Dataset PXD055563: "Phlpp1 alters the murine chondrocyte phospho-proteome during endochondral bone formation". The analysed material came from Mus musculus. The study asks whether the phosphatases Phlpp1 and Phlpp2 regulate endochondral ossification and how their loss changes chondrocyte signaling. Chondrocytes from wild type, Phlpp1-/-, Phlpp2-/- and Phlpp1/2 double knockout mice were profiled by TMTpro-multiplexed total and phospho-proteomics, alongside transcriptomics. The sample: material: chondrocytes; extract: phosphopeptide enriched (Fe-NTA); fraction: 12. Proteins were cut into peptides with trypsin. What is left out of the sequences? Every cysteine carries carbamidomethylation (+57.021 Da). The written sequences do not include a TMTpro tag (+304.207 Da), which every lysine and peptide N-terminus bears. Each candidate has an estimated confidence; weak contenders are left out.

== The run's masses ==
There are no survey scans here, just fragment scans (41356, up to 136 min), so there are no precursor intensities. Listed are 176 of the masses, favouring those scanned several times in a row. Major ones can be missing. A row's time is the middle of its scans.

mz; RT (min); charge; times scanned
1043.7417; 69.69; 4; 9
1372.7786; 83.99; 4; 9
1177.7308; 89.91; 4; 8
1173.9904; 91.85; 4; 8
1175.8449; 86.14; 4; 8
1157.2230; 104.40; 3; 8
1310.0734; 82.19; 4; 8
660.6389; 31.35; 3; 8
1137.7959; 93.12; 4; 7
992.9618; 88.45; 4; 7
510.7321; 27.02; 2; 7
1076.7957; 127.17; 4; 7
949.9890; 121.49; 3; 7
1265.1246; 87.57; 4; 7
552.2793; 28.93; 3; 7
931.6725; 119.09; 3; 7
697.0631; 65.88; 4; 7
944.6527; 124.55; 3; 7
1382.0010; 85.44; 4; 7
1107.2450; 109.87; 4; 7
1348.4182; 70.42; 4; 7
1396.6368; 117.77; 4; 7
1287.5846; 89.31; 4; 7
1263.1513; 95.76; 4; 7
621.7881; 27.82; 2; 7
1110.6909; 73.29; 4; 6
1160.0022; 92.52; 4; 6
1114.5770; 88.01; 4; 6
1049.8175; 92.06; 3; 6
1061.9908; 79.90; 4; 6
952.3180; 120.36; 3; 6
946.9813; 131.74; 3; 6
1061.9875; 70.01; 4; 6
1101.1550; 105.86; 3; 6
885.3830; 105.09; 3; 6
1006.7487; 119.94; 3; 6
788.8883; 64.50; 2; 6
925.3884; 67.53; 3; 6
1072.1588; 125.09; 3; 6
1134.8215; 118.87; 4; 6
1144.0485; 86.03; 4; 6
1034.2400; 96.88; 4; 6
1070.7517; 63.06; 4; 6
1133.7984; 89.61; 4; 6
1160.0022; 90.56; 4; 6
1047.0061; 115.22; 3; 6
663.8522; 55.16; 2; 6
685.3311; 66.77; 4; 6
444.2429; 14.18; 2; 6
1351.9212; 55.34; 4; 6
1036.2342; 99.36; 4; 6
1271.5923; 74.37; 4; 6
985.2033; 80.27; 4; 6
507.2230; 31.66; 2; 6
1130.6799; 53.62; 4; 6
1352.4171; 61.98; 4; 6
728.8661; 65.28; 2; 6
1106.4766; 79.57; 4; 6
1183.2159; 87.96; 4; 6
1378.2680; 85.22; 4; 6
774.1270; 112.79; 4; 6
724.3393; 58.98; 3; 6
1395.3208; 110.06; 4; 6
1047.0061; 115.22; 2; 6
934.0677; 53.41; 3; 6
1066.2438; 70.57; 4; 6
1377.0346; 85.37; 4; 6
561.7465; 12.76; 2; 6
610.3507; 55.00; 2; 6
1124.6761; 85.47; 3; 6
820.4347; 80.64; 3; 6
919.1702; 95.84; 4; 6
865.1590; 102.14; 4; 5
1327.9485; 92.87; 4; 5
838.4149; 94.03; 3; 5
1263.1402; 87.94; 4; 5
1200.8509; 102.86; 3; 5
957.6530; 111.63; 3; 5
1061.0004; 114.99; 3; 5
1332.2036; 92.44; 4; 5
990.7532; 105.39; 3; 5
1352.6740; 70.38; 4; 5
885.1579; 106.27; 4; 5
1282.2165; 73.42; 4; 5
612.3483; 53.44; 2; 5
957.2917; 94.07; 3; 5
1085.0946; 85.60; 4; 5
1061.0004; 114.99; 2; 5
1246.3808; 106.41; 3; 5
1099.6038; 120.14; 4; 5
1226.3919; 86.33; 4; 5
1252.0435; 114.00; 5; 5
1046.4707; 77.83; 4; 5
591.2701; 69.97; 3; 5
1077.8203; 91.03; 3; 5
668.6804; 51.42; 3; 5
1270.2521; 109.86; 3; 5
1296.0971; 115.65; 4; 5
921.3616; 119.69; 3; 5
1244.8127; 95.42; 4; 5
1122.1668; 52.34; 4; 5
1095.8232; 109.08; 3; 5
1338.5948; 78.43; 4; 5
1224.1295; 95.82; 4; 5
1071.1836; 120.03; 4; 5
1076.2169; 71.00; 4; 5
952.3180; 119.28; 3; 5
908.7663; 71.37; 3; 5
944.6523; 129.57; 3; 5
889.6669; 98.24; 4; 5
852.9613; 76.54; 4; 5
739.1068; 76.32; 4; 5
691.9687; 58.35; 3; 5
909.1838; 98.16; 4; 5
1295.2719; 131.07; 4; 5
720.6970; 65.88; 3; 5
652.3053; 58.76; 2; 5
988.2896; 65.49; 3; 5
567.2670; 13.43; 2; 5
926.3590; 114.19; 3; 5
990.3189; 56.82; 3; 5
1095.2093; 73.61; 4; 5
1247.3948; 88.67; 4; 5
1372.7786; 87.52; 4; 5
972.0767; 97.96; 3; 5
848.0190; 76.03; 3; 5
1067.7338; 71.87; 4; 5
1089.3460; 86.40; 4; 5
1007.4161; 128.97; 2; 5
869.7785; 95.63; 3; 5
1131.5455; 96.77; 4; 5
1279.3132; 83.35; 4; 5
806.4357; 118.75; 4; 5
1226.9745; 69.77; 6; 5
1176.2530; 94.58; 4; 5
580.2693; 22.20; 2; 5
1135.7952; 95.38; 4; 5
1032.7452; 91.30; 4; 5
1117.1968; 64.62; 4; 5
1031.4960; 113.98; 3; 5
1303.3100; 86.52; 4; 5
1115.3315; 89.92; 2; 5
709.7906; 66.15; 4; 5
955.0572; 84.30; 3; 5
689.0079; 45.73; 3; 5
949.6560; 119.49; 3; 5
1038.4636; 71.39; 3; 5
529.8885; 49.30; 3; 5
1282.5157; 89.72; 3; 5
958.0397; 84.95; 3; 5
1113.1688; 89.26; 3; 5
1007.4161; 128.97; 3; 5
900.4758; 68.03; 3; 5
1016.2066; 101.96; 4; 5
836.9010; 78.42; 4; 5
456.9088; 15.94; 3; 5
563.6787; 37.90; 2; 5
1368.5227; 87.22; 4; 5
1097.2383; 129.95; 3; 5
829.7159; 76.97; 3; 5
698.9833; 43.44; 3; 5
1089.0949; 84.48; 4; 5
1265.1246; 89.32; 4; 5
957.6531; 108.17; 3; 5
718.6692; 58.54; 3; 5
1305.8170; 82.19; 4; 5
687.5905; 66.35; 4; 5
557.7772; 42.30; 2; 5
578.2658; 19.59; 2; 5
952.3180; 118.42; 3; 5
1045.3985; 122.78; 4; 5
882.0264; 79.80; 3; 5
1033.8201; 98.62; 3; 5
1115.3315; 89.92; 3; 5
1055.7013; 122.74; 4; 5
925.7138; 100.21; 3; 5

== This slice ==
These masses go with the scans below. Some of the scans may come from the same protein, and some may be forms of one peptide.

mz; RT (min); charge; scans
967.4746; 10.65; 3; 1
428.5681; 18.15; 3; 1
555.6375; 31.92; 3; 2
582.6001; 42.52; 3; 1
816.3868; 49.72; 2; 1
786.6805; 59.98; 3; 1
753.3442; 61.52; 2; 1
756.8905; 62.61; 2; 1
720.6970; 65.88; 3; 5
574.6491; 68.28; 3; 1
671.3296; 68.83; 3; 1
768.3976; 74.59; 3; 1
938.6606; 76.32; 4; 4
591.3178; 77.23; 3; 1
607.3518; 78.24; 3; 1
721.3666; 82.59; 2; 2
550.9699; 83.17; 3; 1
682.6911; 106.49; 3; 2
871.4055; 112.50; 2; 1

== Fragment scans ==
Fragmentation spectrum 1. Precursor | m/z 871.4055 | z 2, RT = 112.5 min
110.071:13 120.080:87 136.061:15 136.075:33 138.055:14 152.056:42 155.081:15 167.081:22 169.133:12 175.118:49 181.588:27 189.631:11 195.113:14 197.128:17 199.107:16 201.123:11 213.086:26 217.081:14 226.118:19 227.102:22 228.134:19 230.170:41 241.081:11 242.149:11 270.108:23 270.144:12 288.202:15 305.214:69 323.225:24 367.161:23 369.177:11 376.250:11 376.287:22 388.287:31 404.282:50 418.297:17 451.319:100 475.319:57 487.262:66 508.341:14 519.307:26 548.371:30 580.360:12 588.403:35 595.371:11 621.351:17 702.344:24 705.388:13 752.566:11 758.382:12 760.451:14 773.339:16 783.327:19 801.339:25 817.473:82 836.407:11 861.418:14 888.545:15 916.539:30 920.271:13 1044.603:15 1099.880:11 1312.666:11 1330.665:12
Annotation: none
Likeliest peptide: unidentified

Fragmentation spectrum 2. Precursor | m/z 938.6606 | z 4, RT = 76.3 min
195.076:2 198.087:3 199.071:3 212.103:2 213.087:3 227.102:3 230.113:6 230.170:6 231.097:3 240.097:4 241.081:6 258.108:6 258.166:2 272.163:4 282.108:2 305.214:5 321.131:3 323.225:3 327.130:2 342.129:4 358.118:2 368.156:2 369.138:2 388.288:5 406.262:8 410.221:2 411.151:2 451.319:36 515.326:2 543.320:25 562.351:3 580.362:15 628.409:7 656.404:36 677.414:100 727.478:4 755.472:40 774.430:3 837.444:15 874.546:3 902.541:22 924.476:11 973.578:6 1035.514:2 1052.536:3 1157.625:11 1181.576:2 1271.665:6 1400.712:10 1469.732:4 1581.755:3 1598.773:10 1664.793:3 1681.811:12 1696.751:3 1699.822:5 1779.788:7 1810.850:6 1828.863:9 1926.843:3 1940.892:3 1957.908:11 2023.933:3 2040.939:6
Annotation: [(451.319, "y1 +K"), (580.362, "y2 +E"), (677.414, "y3 +P"), (837.444, "y4 +C"), (924.476, "y5 +S"), (1052.536, "y6 +Q"), (1181.576, "y7 +E"), (1598.773, "y11"), (1957.908, "y14 +TEE"), (406.262, "b1 +T"), (543.320, "b2 +H"), (272.163, "b2++"), (656.404, "b3 +I"), (755.472, "b4 +V"), (902.541, "b5 +F"), (973.578, "b6 +A"), (562.351, "y2-H2O"), (410.221, "y4-H2O++"), (1035.514, "y6-NH3"), (1157.625, "b8-H3PO4"), (1271.665, "b9-H3PO4"), (1400.712, "b10-H3PO4"), (1696.751, "b12-H3PO4"), (1926.843, "b14-H3PO4"), (515.326, "a2"), (628.409, "a3"), (727.478, "a4"), (874.546, "a5"), (212.103, "int(TQ-H2O)"), (213.087, "int(ET-H2O)"), (227.102, "int(PE)"), (230.113, "int(TQ)"), (231.097, "int(ET)"), (240.097, "int(QE-H2O)"), (258.108, "int(QE)"), (305.214, "tag ion")]
Likeliest peptide: THIVFAS[+79.9663]DNES[+79.9663]ETEETSTQEQSCPEK - 85% / THIVFAS[+79.9663]DNESET[+79.9663]EETSTQEQSCPEK - 10%

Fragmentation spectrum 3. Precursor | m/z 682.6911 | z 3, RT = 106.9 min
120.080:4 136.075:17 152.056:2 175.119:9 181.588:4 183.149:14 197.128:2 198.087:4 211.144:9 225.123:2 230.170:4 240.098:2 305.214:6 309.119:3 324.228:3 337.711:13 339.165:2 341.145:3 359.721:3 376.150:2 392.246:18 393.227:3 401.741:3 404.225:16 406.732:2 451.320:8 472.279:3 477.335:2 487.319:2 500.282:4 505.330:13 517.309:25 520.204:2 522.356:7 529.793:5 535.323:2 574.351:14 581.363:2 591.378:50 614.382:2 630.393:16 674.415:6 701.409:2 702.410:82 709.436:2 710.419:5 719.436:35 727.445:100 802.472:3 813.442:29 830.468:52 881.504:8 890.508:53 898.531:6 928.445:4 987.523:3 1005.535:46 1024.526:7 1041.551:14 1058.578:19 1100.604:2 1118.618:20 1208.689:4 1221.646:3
Annotation: [(175.119, "y1 +R"), (404.225, "y4 +GTA"), (517.309, "y5 +L"), (630.393, "y6 +I"), (727.445, "y7 +P"), (890.508, "y8 +Y"), (1005.535, "y9 +D"), (1118.618, "y10 +L"), (392.246, "b1 +S"), (505.330, "b2 +L"), (928.445, "b5 +S[+79.9663]QQ"), (500.282, "y5-NH3"), (709.436, "y7-H2O"), (710.419, "y7-NH3"), (987.523, "y9-H2O"), (1100.604, "y10-H2O"), (487.319, "b2-H2O"), (574.351, "b3-H3PO4"), (702.410, "b4-H3PO4"), (830.468, "b5-H3PO4"), (1058.578, "b7-H3PO4"), (1221.646, "b8-H3PO4"), (477.335, "a2"), (183.149, "int(PI-CO)"), (211.144, "int(PI)"), (324.228, "int(PIL)"), (376.150, "int(DYP)"), (136.075, "immonium Y"), (305.214, "tag ion")]
Likeliest peptide: SLS[+79.9663]QQLDYPILGTAR - 99%

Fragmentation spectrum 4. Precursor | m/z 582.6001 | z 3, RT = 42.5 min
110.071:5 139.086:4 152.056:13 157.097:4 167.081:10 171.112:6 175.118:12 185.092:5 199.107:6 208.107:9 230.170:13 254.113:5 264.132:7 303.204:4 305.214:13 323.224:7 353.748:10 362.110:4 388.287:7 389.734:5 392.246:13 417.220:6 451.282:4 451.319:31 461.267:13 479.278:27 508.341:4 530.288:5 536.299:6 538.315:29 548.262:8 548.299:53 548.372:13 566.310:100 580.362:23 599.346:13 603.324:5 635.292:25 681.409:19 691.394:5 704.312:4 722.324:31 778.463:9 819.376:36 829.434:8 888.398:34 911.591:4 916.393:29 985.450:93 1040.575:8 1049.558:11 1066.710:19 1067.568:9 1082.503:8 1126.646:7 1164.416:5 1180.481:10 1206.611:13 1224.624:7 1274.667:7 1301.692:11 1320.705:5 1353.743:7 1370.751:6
Annotation: [(175.118, "y1 +R"), (417.220, "y3 +NQ"), (548.262, "y4 +M"), (635.292, "y5 +S"), (722.324, "y6 +S"), (819.376, "y7 +P"), (1180.481, "y10 +PPS[+79.9663]"), (392.246, "b1 +S"), (479.278, "b2 +S"), (566.310, "b3 +S"), (704.312, "y6-H2O"), (888.398, "y8-H3PO4"), (985.450, "y9-H3PO4"), (1082.503, "y10-H3PO4"), (461.267, "b2-H2O"), (548.299, "b3-H2O"), (829.434, "b6-H3PO4"), (451.282, "a2"), (538.315, "a3"), (157.097, "int(SP-CO)"), (167.081, "int(SP-H2O)"), (185.092, "int(SP)"), (362.110, "int(PPS[+79.9663])"), (305.214, "tag ion")]
Likeliest peptide: SSSPPS[+79.9663]PSSMNQR - 99%

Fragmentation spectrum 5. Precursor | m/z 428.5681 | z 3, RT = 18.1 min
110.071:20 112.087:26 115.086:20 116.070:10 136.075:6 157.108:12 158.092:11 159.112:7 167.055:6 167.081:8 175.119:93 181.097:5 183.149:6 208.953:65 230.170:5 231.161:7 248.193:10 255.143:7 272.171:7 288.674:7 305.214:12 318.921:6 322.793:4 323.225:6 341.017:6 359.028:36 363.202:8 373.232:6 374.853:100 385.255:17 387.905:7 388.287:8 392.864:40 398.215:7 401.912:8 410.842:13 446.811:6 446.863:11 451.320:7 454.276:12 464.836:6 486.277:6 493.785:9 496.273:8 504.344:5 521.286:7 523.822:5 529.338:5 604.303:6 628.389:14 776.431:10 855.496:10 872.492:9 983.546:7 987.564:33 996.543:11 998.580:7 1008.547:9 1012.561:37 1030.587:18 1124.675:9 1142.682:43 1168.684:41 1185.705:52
Annotation: [(175.119, "y1 +R"), (272.171, "y2 +P"), (385.255, "y3 +L"), (231.161, "b1++ +R"), (288.674, "b2++ +D"), (157.108, "y1-H2O"), (158.092, "y1-NH3"), (255.143, "y2-NH3"), (454.276, "y4-H3PO4"), (363.202, "y6-H3PO4++"), (112.087, "immonium R-NH3"), (305.214, "tag ion")]
Likeliest peptide: RDRS[+79.9663]LPR - 70% / RDRS[+79.9663]PIR - 30%

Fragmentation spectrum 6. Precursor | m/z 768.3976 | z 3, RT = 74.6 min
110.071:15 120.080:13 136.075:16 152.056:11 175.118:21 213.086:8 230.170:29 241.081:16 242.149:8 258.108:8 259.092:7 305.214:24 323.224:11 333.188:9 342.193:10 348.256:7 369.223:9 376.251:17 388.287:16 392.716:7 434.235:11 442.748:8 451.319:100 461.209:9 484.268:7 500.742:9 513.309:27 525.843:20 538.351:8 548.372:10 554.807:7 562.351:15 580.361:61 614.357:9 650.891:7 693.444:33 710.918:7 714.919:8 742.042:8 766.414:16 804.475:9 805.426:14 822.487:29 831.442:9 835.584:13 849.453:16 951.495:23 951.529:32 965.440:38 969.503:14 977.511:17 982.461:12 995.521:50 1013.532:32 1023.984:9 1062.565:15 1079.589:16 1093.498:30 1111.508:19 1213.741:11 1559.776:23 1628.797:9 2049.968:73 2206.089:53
Annotation: [(451.319, "y1 +K"), (580.361, "y2 +E"), (693.444, "y3 +L"), (822.487, "y4 +E"), (951.529, "y5 +E"), (1079.589, "y6 +Q"), (376.251, "b1 +A"), (513.309, "b2 +H"), (614.357, "b3 +T"), (1111.508, "b7"), (562.351, "y2-H2O"), (804.475, "y4-H2O"), (1062.565, "y6-NH3"), (342.193, "b4-H3PO4++"), (392.716, "b5-H3PO4++"), (965.440, "b6-H2O"), (1013.532, "b7-H3PO4"), (1093.498, "b7-H2O"), (348.256, "a1"), (241.081, "int(EE-H2O)"), (242.149, "int(QL)"), (258.108, "int(QE)"), (259.092, "int(EE)"), (110.071, "immonium H"), (305.214, "tag ion")]
Likeliest peptide: AHTS[+79.9663]TTQLQEELEK - 95%

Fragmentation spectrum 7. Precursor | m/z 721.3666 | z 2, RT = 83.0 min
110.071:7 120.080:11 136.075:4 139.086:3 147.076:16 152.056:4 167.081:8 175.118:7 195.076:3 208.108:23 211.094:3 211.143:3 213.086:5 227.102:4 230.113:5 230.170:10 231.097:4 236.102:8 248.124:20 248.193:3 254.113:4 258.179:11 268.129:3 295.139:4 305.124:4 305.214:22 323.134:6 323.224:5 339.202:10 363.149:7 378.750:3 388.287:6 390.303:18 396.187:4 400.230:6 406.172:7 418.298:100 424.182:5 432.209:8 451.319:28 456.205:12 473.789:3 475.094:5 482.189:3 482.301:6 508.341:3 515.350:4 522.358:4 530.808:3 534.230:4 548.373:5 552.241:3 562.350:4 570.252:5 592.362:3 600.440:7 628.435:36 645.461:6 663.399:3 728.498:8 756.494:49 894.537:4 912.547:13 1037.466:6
Annotation: [(147.076, "y1 +Q"), (248.124, "y2 +T"), (432.209, "y4 +PS"), (418.298, "b1 +L"), (515.350, "b2 +P"), (628.435, "b3 +L"), (756.494, "b4 +Q"), (230.113, "y2-H2O"), (231.097, "y2-NH3"), (912.547, "b6-H3PO4"), (390.303, "a1"), (600.440, "a3"), (728.498, "a4"), (211.143, "int(PL)"), (339.202, "int(PLQ)"), (305.214, "tag ion")]
Likeliest peptide: LPLQSS[+79.9663]PSTQ - 95%

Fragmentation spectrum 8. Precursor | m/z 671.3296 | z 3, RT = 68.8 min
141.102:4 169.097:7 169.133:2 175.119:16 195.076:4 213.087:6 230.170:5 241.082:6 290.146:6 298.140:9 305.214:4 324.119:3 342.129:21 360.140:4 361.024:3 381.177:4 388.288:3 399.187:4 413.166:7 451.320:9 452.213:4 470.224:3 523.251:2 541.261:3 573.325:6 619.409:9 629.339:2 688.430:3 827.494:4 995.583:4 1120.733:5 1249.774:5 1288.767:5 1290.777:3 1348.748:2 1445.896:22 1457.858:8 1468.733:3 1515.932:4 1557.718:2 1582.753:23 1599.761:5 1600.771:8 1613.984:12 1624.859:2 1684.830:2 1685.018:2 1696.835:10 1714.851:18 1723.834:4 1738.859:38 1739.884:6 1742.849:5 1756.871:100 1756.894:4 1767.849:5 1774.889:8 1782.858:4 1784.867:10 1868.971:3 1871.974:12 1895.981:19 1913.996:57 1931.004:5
Annotation: none
Likeliest peptide: unidentified

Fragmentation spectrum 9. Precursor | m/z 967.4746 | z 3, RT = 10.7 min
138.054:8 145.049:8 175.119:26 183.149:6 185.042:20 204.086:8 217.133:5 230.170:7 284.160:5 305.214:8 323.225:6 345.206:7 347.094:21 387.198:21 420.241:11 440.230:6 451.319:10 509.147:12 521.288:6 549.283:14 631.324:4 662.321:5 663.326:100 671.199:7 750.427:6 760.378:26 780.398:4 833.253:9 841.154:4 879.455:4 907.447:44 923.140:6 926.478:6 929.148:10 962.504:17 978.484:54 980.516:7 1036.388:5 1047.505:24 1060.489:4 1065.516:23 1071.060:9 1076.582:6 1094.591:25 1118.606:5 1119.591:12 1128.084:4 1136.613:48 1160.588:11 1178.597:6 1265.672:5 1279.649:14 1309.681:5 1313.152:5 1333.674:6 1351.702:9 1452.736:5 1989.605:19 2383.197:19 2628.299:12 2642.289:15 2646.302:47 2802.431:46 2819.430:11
Annotation: [(175.119, "y1 +R"), (387.198, "y3 +PD"), (420.241, "b1 +D"), (549.283, "b2 +E"), (663.326, "b3 +N"), (760.378, "b4 +P"), (907.447, "b5 +F"), (978.484, "b6 +A"), (1065.516, "b7 +S"), (1178.597, "b8 +L"), (1279.649, "b9 +T"), (926.478, "y9-H3PO4"), (1136.613, "y11-H3PO4"), (1351.702, "y13-H3PO4"), (2383.197, "y23-H3PO4"), (1047.505, "b7-H2O"), (1160.588, "b8-H2O"), (2628.299, "b23-H3PO4"), (521.288, "a2"), (879.455, "a5"), (305.214, "tag ion")]
Likeliest peptide: DENPFASLTATSQPIATAARS[+79.9663]PDR - 90% / DENPFASLTATSQPIAT[+79.9663]AARSPDR - 5%

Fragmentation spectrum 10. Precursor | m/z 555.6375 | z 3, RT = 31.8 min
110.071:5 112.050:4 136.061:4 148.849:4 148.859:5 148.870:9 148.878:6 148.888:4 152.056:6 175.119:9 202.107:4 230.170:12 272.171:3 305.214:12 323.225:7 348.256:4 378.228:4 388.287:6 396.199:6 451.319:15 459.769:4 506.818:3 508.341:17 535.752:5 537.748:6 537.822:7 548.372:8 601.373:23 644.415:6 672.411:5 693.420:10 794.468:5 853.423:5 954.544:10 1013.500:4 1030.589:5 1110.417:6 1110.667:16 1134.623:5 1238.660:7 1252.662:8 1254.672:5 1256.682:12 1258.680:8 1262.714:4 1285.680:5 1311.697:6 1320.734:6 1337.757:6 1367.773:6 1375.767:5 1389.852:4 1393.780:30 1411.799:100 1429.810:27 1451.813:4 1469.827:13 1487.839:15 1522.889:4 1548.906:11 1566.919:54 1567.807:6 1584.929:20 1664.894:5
Annotation: [(451.319, "y1 +K"), (508.341, "y2 +G"), (693.420, "y4 +GQ"), (794.468, "y5 +T"), (601.373, "b3-H3PO4"), (672.411, "b4-H3PO4"), (853.423, "b5-H2O"), (1664.894, "p"), (305.214, "tag ion")]
Likeliest peptide: RAS[+79.9663]ATTGQGK - 80% / RASAT[+79.9663]TGQGK - 10%

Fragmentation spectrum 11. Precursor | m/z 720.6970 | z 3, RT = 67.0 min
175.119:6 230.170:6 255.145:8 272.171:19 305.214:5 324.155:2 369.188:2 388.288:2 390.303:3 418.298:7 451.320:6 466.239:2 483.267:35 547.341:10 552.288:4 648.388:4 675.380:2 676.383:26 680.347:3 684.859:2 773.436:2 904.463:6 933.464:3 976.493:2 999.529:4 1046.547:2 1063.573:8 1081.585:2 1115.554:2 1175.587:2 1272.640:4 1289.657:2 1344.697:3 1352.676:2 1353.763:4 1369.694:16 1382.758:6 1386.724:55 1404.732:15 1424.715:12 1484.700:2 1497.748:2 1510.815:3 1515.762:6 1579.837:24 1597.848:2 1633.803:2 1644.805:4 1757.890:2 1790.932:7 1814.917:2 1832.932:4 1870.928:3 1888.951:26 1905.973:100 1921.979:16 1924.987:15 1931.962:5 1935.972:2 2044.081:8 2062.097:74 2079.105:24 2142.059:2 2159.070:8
Annotation: [(175.119, "y1 +R"), (272.171, "y2 +P"), (483.267, "y4 +PN"), (1484.700, "y12"), (418.298, "b1 +L"), (547.341, "b2 +E"), (676.383, "b3 +E"), (773.436, "b4 +P"), (999.529, "b6 +PE"), (1382.758, "b9 +LNR"), (1510.815, "b10 +Q"), (255.145, "y2-NH3"), (369.188, "y3-NH3"), (466.239, "y4-NH3"), (552.288, "y5-H3PO4"), (680.347, "y6-H3PO4"), (1063.573, "y9-H3PO4"), (1386.724, "y12-H3PO4"), (1515.762, "y13-H3PO4"), (1644.805, "y14-H3PO4"), (1579.837, "b11-H3PO4"), (1790.932, "b13-H3PO4"), (390.303, "a1"), (648.388, "a3"), (324.155, "int(EPP)"), (305.214, "tag ion")]
Likeliest peptide: LEEPPELNRQS[+79.9663]PNPR - 99%

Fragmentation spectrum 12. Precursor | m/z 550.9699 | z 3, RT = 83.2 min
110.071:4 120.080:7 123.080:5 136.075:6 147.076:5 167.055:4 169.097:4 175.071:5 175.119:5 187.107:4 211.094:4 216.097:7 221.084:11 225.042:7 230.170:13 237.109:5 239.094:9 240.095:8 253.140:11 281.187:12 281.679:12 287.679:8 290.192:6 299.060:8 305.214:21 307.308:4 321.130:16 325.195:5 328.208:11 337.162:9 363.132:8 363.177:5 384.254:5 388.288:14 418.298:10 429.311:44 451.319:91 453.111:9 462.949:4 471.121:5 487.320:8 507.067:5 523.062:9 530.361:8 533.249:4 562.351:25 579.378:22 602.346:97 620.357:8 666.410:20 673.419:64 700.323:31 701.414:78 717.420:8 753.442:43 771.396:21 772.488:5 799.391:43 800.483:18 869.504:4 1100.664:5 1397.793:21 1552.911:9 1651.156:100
Annotation: [(451.319, "y1 +K"), (579.378, "y2 +Q"), (290.192, "y2++"), (666.410, "y3 +S"), (753.442, "y4 +S"), (418.298, "b1 +L"), (700.323, "b3 +S[+79.9663]D"), (799.391, "b4 +V"), (562.351, "y2-NH3"), (281.679, "y2-NH3++"), (325.195, "y3-NH3++"), (487.320, "b2-H3PO4"), (602.346, "b3-H3PO4"), (701.414, "b4-H3PO4"), (800.483, "b5-H3PO4"), (771.396, "a4"), (147.076, "int(SS-CO)"), (169.097, "int(VS-H2O)"), (175.071, "int(SS)"), (187.107, "int(VS)"), (216.097, "int(SQ)"), (305.214, "tag ion")]
Likeliest peptide: LS[+79.9663]DVVSSQK - 99%

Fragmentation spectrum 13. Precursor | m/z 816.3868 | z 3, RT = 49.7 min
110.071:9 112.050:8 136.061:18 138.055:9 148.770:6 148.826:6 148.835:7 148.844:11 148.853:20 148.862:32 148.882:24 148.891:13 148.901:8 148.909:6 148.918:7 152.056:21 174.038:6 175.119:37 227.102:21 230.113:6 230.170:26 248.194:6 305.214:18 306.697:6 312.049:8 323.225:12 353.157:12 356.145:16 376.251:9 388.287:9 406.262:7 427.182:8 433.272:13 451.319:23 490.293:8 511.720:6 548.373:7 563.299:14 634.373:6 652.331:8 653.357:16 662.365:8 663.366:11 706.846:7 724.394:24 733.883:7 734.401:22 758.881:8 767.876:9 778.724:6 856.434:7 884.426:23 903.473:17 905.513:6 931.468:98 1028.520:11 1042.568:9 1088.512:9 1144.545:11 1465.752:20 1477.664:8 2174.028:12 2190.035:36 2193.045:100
Annotation: [(175.119, "y1 +R"), (433.272, "b1 +Q"), (490.293, "b2 +G"), (653.357, "b3 +Y"), (724.394, "b4 +A"), (884.426, "b5 +C"), (1144.545, "b7 +PY"), (905.513, "y5-H3PO4"), (1042.568, "y6-H3PO4"), (1465.752, "y9-H3PO4"), (856.434, "a5"), (110.071, "immonium H"), (305.214, "tag ion")]
Likeliest peptide: QGYACPYYHNS[+79.9663]KDR - 99%

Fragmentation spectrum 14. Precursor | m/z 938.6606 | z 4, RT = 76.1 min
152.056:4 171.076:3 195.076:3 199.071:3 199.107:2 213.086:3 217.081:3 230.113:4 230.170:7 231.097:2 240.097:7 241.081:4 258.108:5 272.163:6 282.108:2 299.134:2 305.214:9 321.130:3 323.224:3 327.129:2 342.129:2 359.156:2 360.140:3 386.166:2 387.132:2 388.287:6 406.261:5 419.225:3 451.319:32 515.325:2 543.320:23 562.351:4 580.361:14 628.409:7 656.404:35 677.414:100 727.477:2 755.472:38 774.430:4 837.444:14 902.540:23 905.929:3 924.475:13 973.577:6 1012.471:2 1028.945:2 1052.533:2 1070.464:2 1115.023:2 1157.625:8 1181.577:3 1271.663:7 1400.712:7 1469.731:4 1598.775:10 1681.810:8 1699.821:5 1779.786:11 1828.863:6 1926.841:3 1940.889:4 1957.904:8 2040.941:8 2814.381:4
The same precursor as scan 2 and at about the same time. Recurring here: scan 2's y2, y3, y4, y5, y6, y7, y11 and y14.
Annotation: [(451.319, "y1 +K"), (580.361, "y2 +E"), (677.414, "y3 +P"), (837.444, "y4 +C"), (419.225, "y4++"), (924.475, "y5 +S"), (1052.533, "y6 +Q"), (1181.577, "y7 +E"), (1598.775, "y11"), (1957.904, "y14 +TEE"), (406.261, "b1 +T"), (543.320, "b2 +H"), (272.163, "b2++"), (656.404, "b3 +I"), (755.472, "b4 +V"), (902.540, "b5 +F"), (973.577, "b6 +A"), (562.351, "y2-H2O"), (1157.625, "b8-H3PO4"), (1271.663, "b9-H3PO4"), (1400.712, "b10-H3PO4"), (1926.841, "b14-H3PO4"), (515.325, "a2"), (628.409, "a3"), (727.477, "a4"), (213.086, "int(ET-H2O)"), (230.113, "int(TQ)"), (231.097, "int(ET)"), (240.097, "int(QE-H2O)"), (258.108, "int(QE)"), (342.129, "int(ETE-H2O)"), (359.156, "int(TQE)"), (360.140, "int(ETE)"), (386.166, "int(QEQ)"), (387.132, "int(CPE)"), (305.214, "tag ion")]
Likeliest peptide: THIVFAS[+79.9663]DNES[+79.9663]ETEETSTQEQSCPEK - 75% / THIVFAS[+79.9663]DNESET[+79.9663]EETSTQEQSCPEK - 15%

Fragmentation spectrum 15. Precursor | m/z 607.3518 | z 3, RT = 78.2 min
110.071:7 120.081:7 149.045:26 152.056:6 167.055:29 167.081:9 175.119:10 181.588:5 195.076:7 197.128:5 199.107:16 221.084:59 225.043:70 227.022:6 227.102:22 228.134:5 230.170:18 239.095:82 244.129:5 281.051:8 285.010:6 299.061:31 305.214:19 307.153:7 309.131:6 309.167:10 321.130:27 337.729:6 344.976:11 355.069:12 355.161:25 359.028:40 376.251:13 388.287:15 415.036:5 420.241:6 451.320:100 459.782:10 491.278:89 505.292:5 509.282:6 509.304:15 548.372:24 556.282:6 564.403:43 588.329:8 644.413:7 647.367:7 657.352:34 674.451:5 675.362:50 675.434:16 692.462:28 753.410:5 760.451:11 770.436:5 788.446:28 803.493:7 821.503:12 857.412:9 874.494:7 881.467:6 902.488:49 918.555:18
Annotation: [(451.320, "y1 +K"), (564.403, "y2 +L"), (692.462, "y3 +Q"), (821.503, "y4 +E"), (918.555, "y5 +P"), (459.782, "y5++"), (376.251, "b1 +A"), (491.278, "b2 +D"), (588.329, "b3 +P"), (675.362, "b4 +S"), (788.446, "b5 +L"), (902.488, "b6 +N"), (674.451, "y3-H2O"), (675.434, "y3-NH3"), (803.493, "y4-H2O"), (657.352, "b4-H2O"), (770.436, "b5-H2O"), (647.367, "a4"), (760.451, "a5"), (874.494, "a6"), (199.107, "int(PE-CO)"), (227.102, "int(PE)"), (228.134, "int(LN)"), (355.161, "int(PEQ)"), (305.214, "tag ion")]
Likeliest peptide: ADPSLNPEQLK - 99%

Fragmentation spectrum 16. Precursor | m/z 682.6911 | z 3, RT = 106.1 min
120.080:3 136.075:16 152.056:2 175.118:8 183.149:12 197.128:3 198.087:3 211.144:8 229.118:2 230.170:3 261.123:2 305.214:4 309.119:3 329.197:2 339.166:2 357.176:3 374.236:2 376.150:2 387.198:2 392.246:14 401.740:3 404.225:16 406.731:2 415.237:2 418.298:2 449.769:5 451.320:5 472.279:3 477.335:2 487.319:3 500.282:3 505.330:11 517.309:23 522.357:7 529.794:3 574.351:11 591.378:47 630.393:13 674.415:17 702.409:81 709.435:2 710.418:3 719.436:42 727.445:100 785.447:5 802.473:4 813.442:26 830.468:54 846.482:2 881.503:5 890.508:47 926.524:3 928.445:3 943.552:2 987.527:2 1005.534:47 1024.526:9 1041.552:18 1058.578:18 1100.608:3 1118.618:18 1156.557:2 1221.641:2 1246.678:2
The same precursor as scan 3. Recurring here: that scan's y1, y4, y5, y6, y7, y8, y9 and y10.
Annotation: [(175.118, "y1 +R"), (404.225, "y4 +GTA"), (517.309, "y5 +L"), (630.393, "y6 +I"), (727.445, "y7 +P"), (890.508, "y8 +Y"), (1005.534, "y9 +D"), (1118.618, "y10 +L"), (1246.678, "y11 +Q"), (392.246, "b1 +S"), (505.330, "b2 +L"), (928.445, "b5 +S[+79.9663]QQ"), (1156.557, "b7 +LD"), (387.198, "y4-NH3"), (500.282, "y5-NH3"), (709.435, "y7-H2O"), (710.418, "y7-NH3"), (987.527, "y9-H2O"), (1100.608, "y10-H2O"), (487.319, "b2-H2O"), (574.351, "b3-H3PO4"), (702.409, "b4-H3PO4"), (830.468, "b5-H3PO4"), (943.552, "b6-H3PO4"), (1058.578, "b7-H3PO4"), (1221.641, "b8-H3PO4"), (477.335, "a2"), (183.149, "int(PI-CO)"), (211.144, "int(PI)"), (229.118, "int(LD)"), (261.123, "int(YP)"), (357.176, "int(QLD)"), (376.150, "int(DYP)"), (136.075, "immonium Y"), (305.214, "tag ion")]
Likeliest peptide: SLS[+79.9663]QQLDYPILGTAR - 99%

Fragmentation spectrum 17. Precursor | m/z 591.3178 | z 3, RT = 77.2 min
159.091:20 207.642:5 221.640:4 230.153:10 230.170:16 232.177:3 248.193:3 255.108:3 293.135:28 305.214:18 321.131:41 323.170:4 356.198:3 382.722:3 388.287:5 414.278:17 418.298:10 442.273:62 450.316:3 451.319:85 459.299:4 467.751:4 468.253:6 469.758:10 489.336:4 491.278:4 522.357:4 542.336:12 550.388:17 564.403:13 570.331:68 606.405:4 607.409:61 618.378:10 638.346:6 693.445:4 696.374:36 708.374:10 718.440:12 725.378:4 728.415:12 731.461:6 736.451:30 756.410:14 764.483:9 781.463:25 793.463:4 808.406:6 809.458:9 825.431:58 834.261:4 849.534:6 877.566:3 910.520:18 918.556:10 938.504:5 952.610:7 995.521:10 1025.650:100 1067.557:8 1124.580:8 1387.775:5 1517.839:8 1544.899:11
Annotation: [(451.319, "y1 +K"), (550.388, "y2 +V"), (607.409, "y3 +G"), (736.451, "y4 +E"), (849.534, "y5 +L"), (442.273, "b1 +H"), (221.640, "b1++"), (570.331, "b2 +Q"), (756.410, "b3 +W"), (718.440, "y4-H2O"), (918.556, "y6-H3PO4"), (825.431, "b4-H3PO4"), (469.758, "b5-H3PO4++"), (1067.557, "b6-H3PO4"), (1124.580, "b7-H3PO4"), (414.278, "a1"), (542.336, "a2"), (728.415, "a3"), (159.091, "immonium W"), (305.214, "tag ion")]
Likeliest peptide: HQWS[+79.9663]LEGVK - 99%

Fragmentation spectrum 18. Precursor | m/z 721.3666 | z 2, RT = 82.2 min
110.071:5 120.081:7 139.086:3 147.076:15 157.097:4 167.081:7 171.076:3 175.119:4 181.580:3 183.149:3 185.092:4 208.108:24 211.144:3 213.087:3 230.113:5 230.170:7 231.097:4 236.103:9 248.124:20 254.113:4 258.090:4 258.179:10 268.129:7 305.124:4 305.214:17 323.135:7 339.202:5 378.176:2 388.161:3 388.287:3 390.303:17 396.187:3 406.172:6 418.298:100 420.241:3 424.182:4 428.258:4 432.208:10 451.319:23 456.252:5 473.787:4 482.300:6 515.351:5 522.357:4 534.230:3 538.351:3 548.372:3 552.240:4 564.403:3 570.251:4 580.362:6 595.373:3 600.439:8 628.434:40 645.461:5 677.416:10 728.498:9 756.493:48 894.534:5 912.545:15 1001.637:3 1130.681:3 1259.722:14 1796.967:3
The same precursor as scan 7. The peaks in common include that scan's b1, b2, b3, b4, y1, y2 and y4.
Annotation: [(147.076, "y1 +Q"), (248.124, "y2 +T"), (432.208, "y4 +PS"), (418.298, "b1 +L"), (515.351, "b2 +P"), (628.434, "b3 +L"), (756.493, "b4 +Q"), (230.113, "y2-H2O"), (231.097, "y2-NH3"), (912.545, "b6-H3PO4"), (390.303, "a1"), (600.439, "a3"), (728.498, "a4"), (157.097, "int(PS-CO)"), (167.081, "int(PS-H2O)"), (183.149, "int(PL-CO)"), (185.092, "int(PS)"), (211.144, "int(PL)"), (339.202, "int(PLQ)"), (305.214, "tag ion")]
Likeliest peptide: LPLQSS[+79.9663]PSTQ - 95%

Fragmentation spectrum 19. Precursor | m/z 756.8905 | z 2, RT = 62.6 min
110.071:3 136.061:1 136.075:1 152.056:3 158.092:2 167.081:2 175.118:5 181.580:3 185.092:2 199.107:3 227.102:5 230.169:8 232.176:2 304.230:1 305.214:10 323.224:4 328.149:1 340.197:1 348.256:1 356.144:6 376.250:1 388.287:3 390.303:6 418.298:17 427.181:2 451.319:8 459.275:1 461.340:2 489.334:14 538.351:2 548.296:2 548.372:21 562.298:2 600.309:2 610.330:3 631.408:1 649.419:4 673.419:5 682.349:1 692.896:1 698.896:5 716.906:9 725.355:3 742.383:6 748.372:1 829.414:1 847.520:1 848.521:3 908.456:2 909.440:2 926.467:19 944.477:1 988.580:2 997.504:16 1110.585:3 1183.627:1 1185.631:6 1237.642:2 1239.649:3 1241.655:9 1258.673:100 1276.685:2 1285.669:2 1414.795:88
Annotation: [(175.118, "y1 +R"), (418.298, "b1 +L"), (489.334, "b2 +A"), (673.419, "b4 +PS"), (158.092, "y1-NH3"), (742.383, "y8-H3PO4"), (829.414, "y9-H3PO4"), (926.467, "y10-H3PO4"), (997.504, "y11-H3PO4"), (390.303, "a1"), (461.340, "a2"), (748.372, "p-NH3++"), (305.214, "tag ion")]
Likeliest peptide: LAPSPGSGSLS[+79.9663]R - 30% / LAPSPGS[+79.9663]GSLSR - 30% / LAPSPGSGS[+79.9663]LSR - 30%

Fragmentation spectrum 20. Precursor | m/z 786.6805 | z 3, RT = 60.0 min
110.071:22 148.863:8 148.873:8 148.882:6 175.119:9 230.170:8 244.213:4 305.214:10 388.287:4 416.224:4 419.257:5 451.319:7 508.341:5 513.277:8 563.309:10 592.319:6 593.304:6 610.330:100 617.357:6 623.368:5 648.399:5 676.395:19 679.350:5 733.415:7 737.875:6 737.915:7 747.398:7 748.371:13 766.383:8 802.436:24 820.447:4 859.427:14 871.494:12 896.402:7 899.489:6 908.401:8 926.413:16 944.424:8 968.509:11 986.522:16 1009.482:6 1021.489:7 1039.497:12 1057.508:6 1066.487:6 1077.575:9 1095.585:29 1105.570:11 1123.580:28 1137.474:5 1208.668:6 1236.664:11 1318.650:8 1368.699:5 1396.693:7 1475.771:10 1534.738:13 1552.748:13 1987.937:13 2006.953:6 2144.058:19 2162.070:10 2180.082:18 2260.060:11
Annotation: [(175.119, "y1 +R"), (416.224, "y4 +GPS"), (513.277, "y5 +P"), (610.330, "y6 +P"), (1137.474, "y10"), (419.257, "b1 +N"), (563.309, "b3 +SG"), (676.395, "b4 +L"), (733.415, "b5 +G"), (592.319, "y6-H2O"), (593.304, "y6-NH3"), (679.350, "y7-H3PO4"), (766.383, "y8-H3PO4"), (926.413, "y9-H3PO4"), (1039.497, "y10-H3PO4"), (802.436, "b6-H3PO4"), (899.489, "b7-H3PO4"), (986.522, "b8-H3PO4"), (1066.487, "b8-H2O"), (1123.580, "b9-H3PO4"), (1236.664, "b10-H3PO4"), (1396.693, "b11-H3PO4"), (648.399, "a4"), (110.071, "immonium H"), (305.214, "tag ion")]
Likeliest peptide: NSGLGS[+79.9663]PSHLCSS[+79.9663]PPGPSR - 55% / NSGLGSPS[+79.9663]HLCSS[+79.9663]PPGPSR - 40%

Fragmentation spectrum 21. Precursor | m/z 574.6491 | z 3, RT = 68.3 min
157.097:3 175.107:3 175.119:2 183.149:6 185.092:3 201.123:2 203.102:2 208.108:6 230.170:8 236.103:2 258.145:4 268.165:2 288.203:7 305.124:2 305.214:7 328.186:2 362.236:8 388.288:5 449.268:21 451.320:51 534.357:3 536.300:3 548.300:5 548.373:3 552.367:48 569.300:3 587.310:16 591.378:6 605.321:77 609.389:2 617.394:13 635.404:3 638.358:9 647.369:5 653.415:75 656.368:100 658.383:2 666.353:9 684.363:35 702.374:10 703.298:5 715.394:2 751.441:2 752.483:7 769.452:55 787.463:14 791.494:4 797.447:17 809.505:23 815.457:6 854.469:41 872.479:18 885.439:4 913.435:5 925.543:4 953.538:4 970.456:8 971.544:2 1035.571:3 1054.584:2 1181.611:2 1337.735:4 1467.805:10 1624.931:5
Annotation: [(451.320, "y1 +K"), (552.367, "y2 +T"), (653.415, "y3 +T"), (752.483, "y4 +V"), (809.505, "y5 +G"), (362.236, "b1 +G"), (449.268, "b2 +S"), (536.300, "b3 +S"), (703.298, "b4 +S[+79.9663]"), (913.435, "b6 +PL"), (970.456, "b7 +G"), (534.357, "y2-H2O"), (635.404, "y3-H2O"), (791.494, "y5-H2O"), (605.321, "b4-H3PO4"), (702.374, "b5-H3PO4"), (815.457, "b6-H3PO4"), (872.479, "b7-H3PO4"), (971.544, "b8-H3PO4"), (885.439, "a6"), (157.097, "int(GV)"), (175.107, "int(TT-CO)"), (185.092, "int(TT-H2O)"), (201.123, "int(VT)"), (203.102, "int(TT)"), (258.145, "int(GVT)"), (268.165, "int(PLG)"), (305.214, "tag ion")]
Likeliest peptide: GSSS[+79.9663]PLGVTTK - 98%

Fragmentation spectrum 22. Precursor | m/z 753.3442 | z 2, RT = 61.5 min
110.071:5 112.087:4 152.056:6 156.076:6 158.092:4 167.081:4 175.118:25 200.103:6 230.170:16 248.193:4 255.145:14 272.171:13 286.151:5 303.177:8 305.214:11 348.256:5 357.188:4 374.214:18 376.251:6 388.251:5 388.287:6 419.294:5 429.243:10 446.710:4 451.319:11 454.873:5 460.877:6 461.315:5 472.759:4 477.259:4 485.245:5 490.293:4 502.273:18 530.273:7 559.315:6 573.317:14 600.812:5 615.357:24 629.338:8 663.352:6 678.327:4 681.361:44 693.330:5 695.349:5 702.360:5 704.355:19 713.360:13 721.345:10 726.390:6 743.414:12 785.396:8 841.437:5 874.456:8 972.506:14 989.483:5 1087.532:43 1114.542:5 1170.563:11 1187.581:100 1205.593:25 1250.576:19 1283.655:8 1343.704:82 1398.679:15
Annotation: [(175.118, "y1 +R"), (272.171, "y2 +P"), (573.317, "y5 +GLM"), (702.360, "y6 +E"), (376.251, "b1 +A"), (490.293, "b2 +N"), (158.092, "y1-NH3"), (255.145, "y2-NH3"), (785.396, "y7-CH4SO"), (559.315, "b3-H3PO4"), (348.256, "a1"), (704.355, "p-H3PO4++"), (721.345, "p-CH4SO++"), (112.087, "immonium R-NH3"), (305.214, "tag ion")]
Likeliest peptide: ANS[+79.9663]M[+15.9949]EGLMPR - 90%

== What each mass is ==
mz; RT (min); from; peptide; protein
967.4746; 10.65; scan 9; DENPFASLTATSQPIATAARS[+79.9663]PDR (site uncertain); Ube4b
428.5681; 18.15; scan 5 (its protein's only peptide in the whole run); RDRS[+79.9663]LPR (uncertain); Veph1, if the peptide is right (rests on one peptide)
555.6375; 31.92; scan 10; RAS[+79.9663]ATTGQGK (site uncertain); Znf516
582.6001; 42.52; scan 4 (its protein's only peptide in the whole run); SSSPPS[+79.9663]PSSMNQR; Irf2bp2 (rests on one peptide)
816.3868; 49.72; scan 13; QGYACPYYHNS[+79.9663]KDR; Unk
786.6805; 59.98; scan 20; NSGLGS[+79.9663]PSHLCSS[+79.9663]PPGPSR (site uncertain); Unk
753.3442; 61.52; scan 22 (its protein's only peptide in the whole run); ANS[+79.9663]M[+15.9949]EGLMPR; Adcy6 (rests on one peptide)
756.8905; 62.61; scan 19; LAPSPGSGSLS[+79.9663]R (site uncertain); Znf516
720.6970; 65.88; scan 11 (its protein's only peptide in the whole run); LEEPPELNRQS[+79.9663]PNPR; Irf2bp2 (rests on one peptide)
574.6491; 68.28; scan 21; GSSS[+79.9663]PLGVTTK; Znf516
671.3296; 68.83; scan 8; not assigned; -
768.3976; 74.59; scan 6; AHTS[+79.9663]TTQLQEELEK; Sec23ip
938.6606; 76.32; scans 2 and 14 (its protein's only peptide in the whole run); THIVFAS[+79.9663]DNES[+79.9663]ETEETSTQEQSCPEK (site uncertain); Nol8 (rests on one peptide)
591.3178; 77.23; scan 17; HQWS[+79.9663]LEGVK; Il16
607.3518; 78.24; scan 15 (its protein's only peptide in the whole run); ADPSLNPEQLK; Pacsin2 (rests on one peptide)
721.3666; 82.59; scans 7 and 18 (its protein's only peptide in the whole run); LPLQSS[+79.9663]PSTQ; Dsn1 (rests on one peptide)
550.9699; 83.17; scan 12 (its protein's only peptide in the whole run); LS[+79.9663]DVVSSQK; Chek1 (rests on one peptide)
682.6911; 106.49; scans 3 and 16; SLS[+79.9663]QQLDYPILGTAR; Il16
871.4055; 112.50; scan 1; not assigned; -

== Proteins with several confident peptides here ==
- Scans 3, 16 and 17: 2 peptides of Pro-interleukin-16 (Il16, O54824). These scans cover residues 175-189 and 465-473 of its 1322 residues.
- Scans 4 and 11: 2 peptides of Interferon regulatory factor 2-binding protein 2 (Irf2bp2, E9Q1P8). These scans cover residues 159-173 and 438-450 of its 570 residues.
- Scans 10, 19 and 21: 3 peptides of Zinc finger protein 516 (Znf516, Q7TSH3). These scans cover residues 493-502, 842-852 and 909-920 of its 1157 residues.
- Scans 13 and 20: 2 peptides of RING finger protein unkempt homolog (Unk, Q8BL48). These scans cover residues 230-243 and 373-391 of its 810 residues.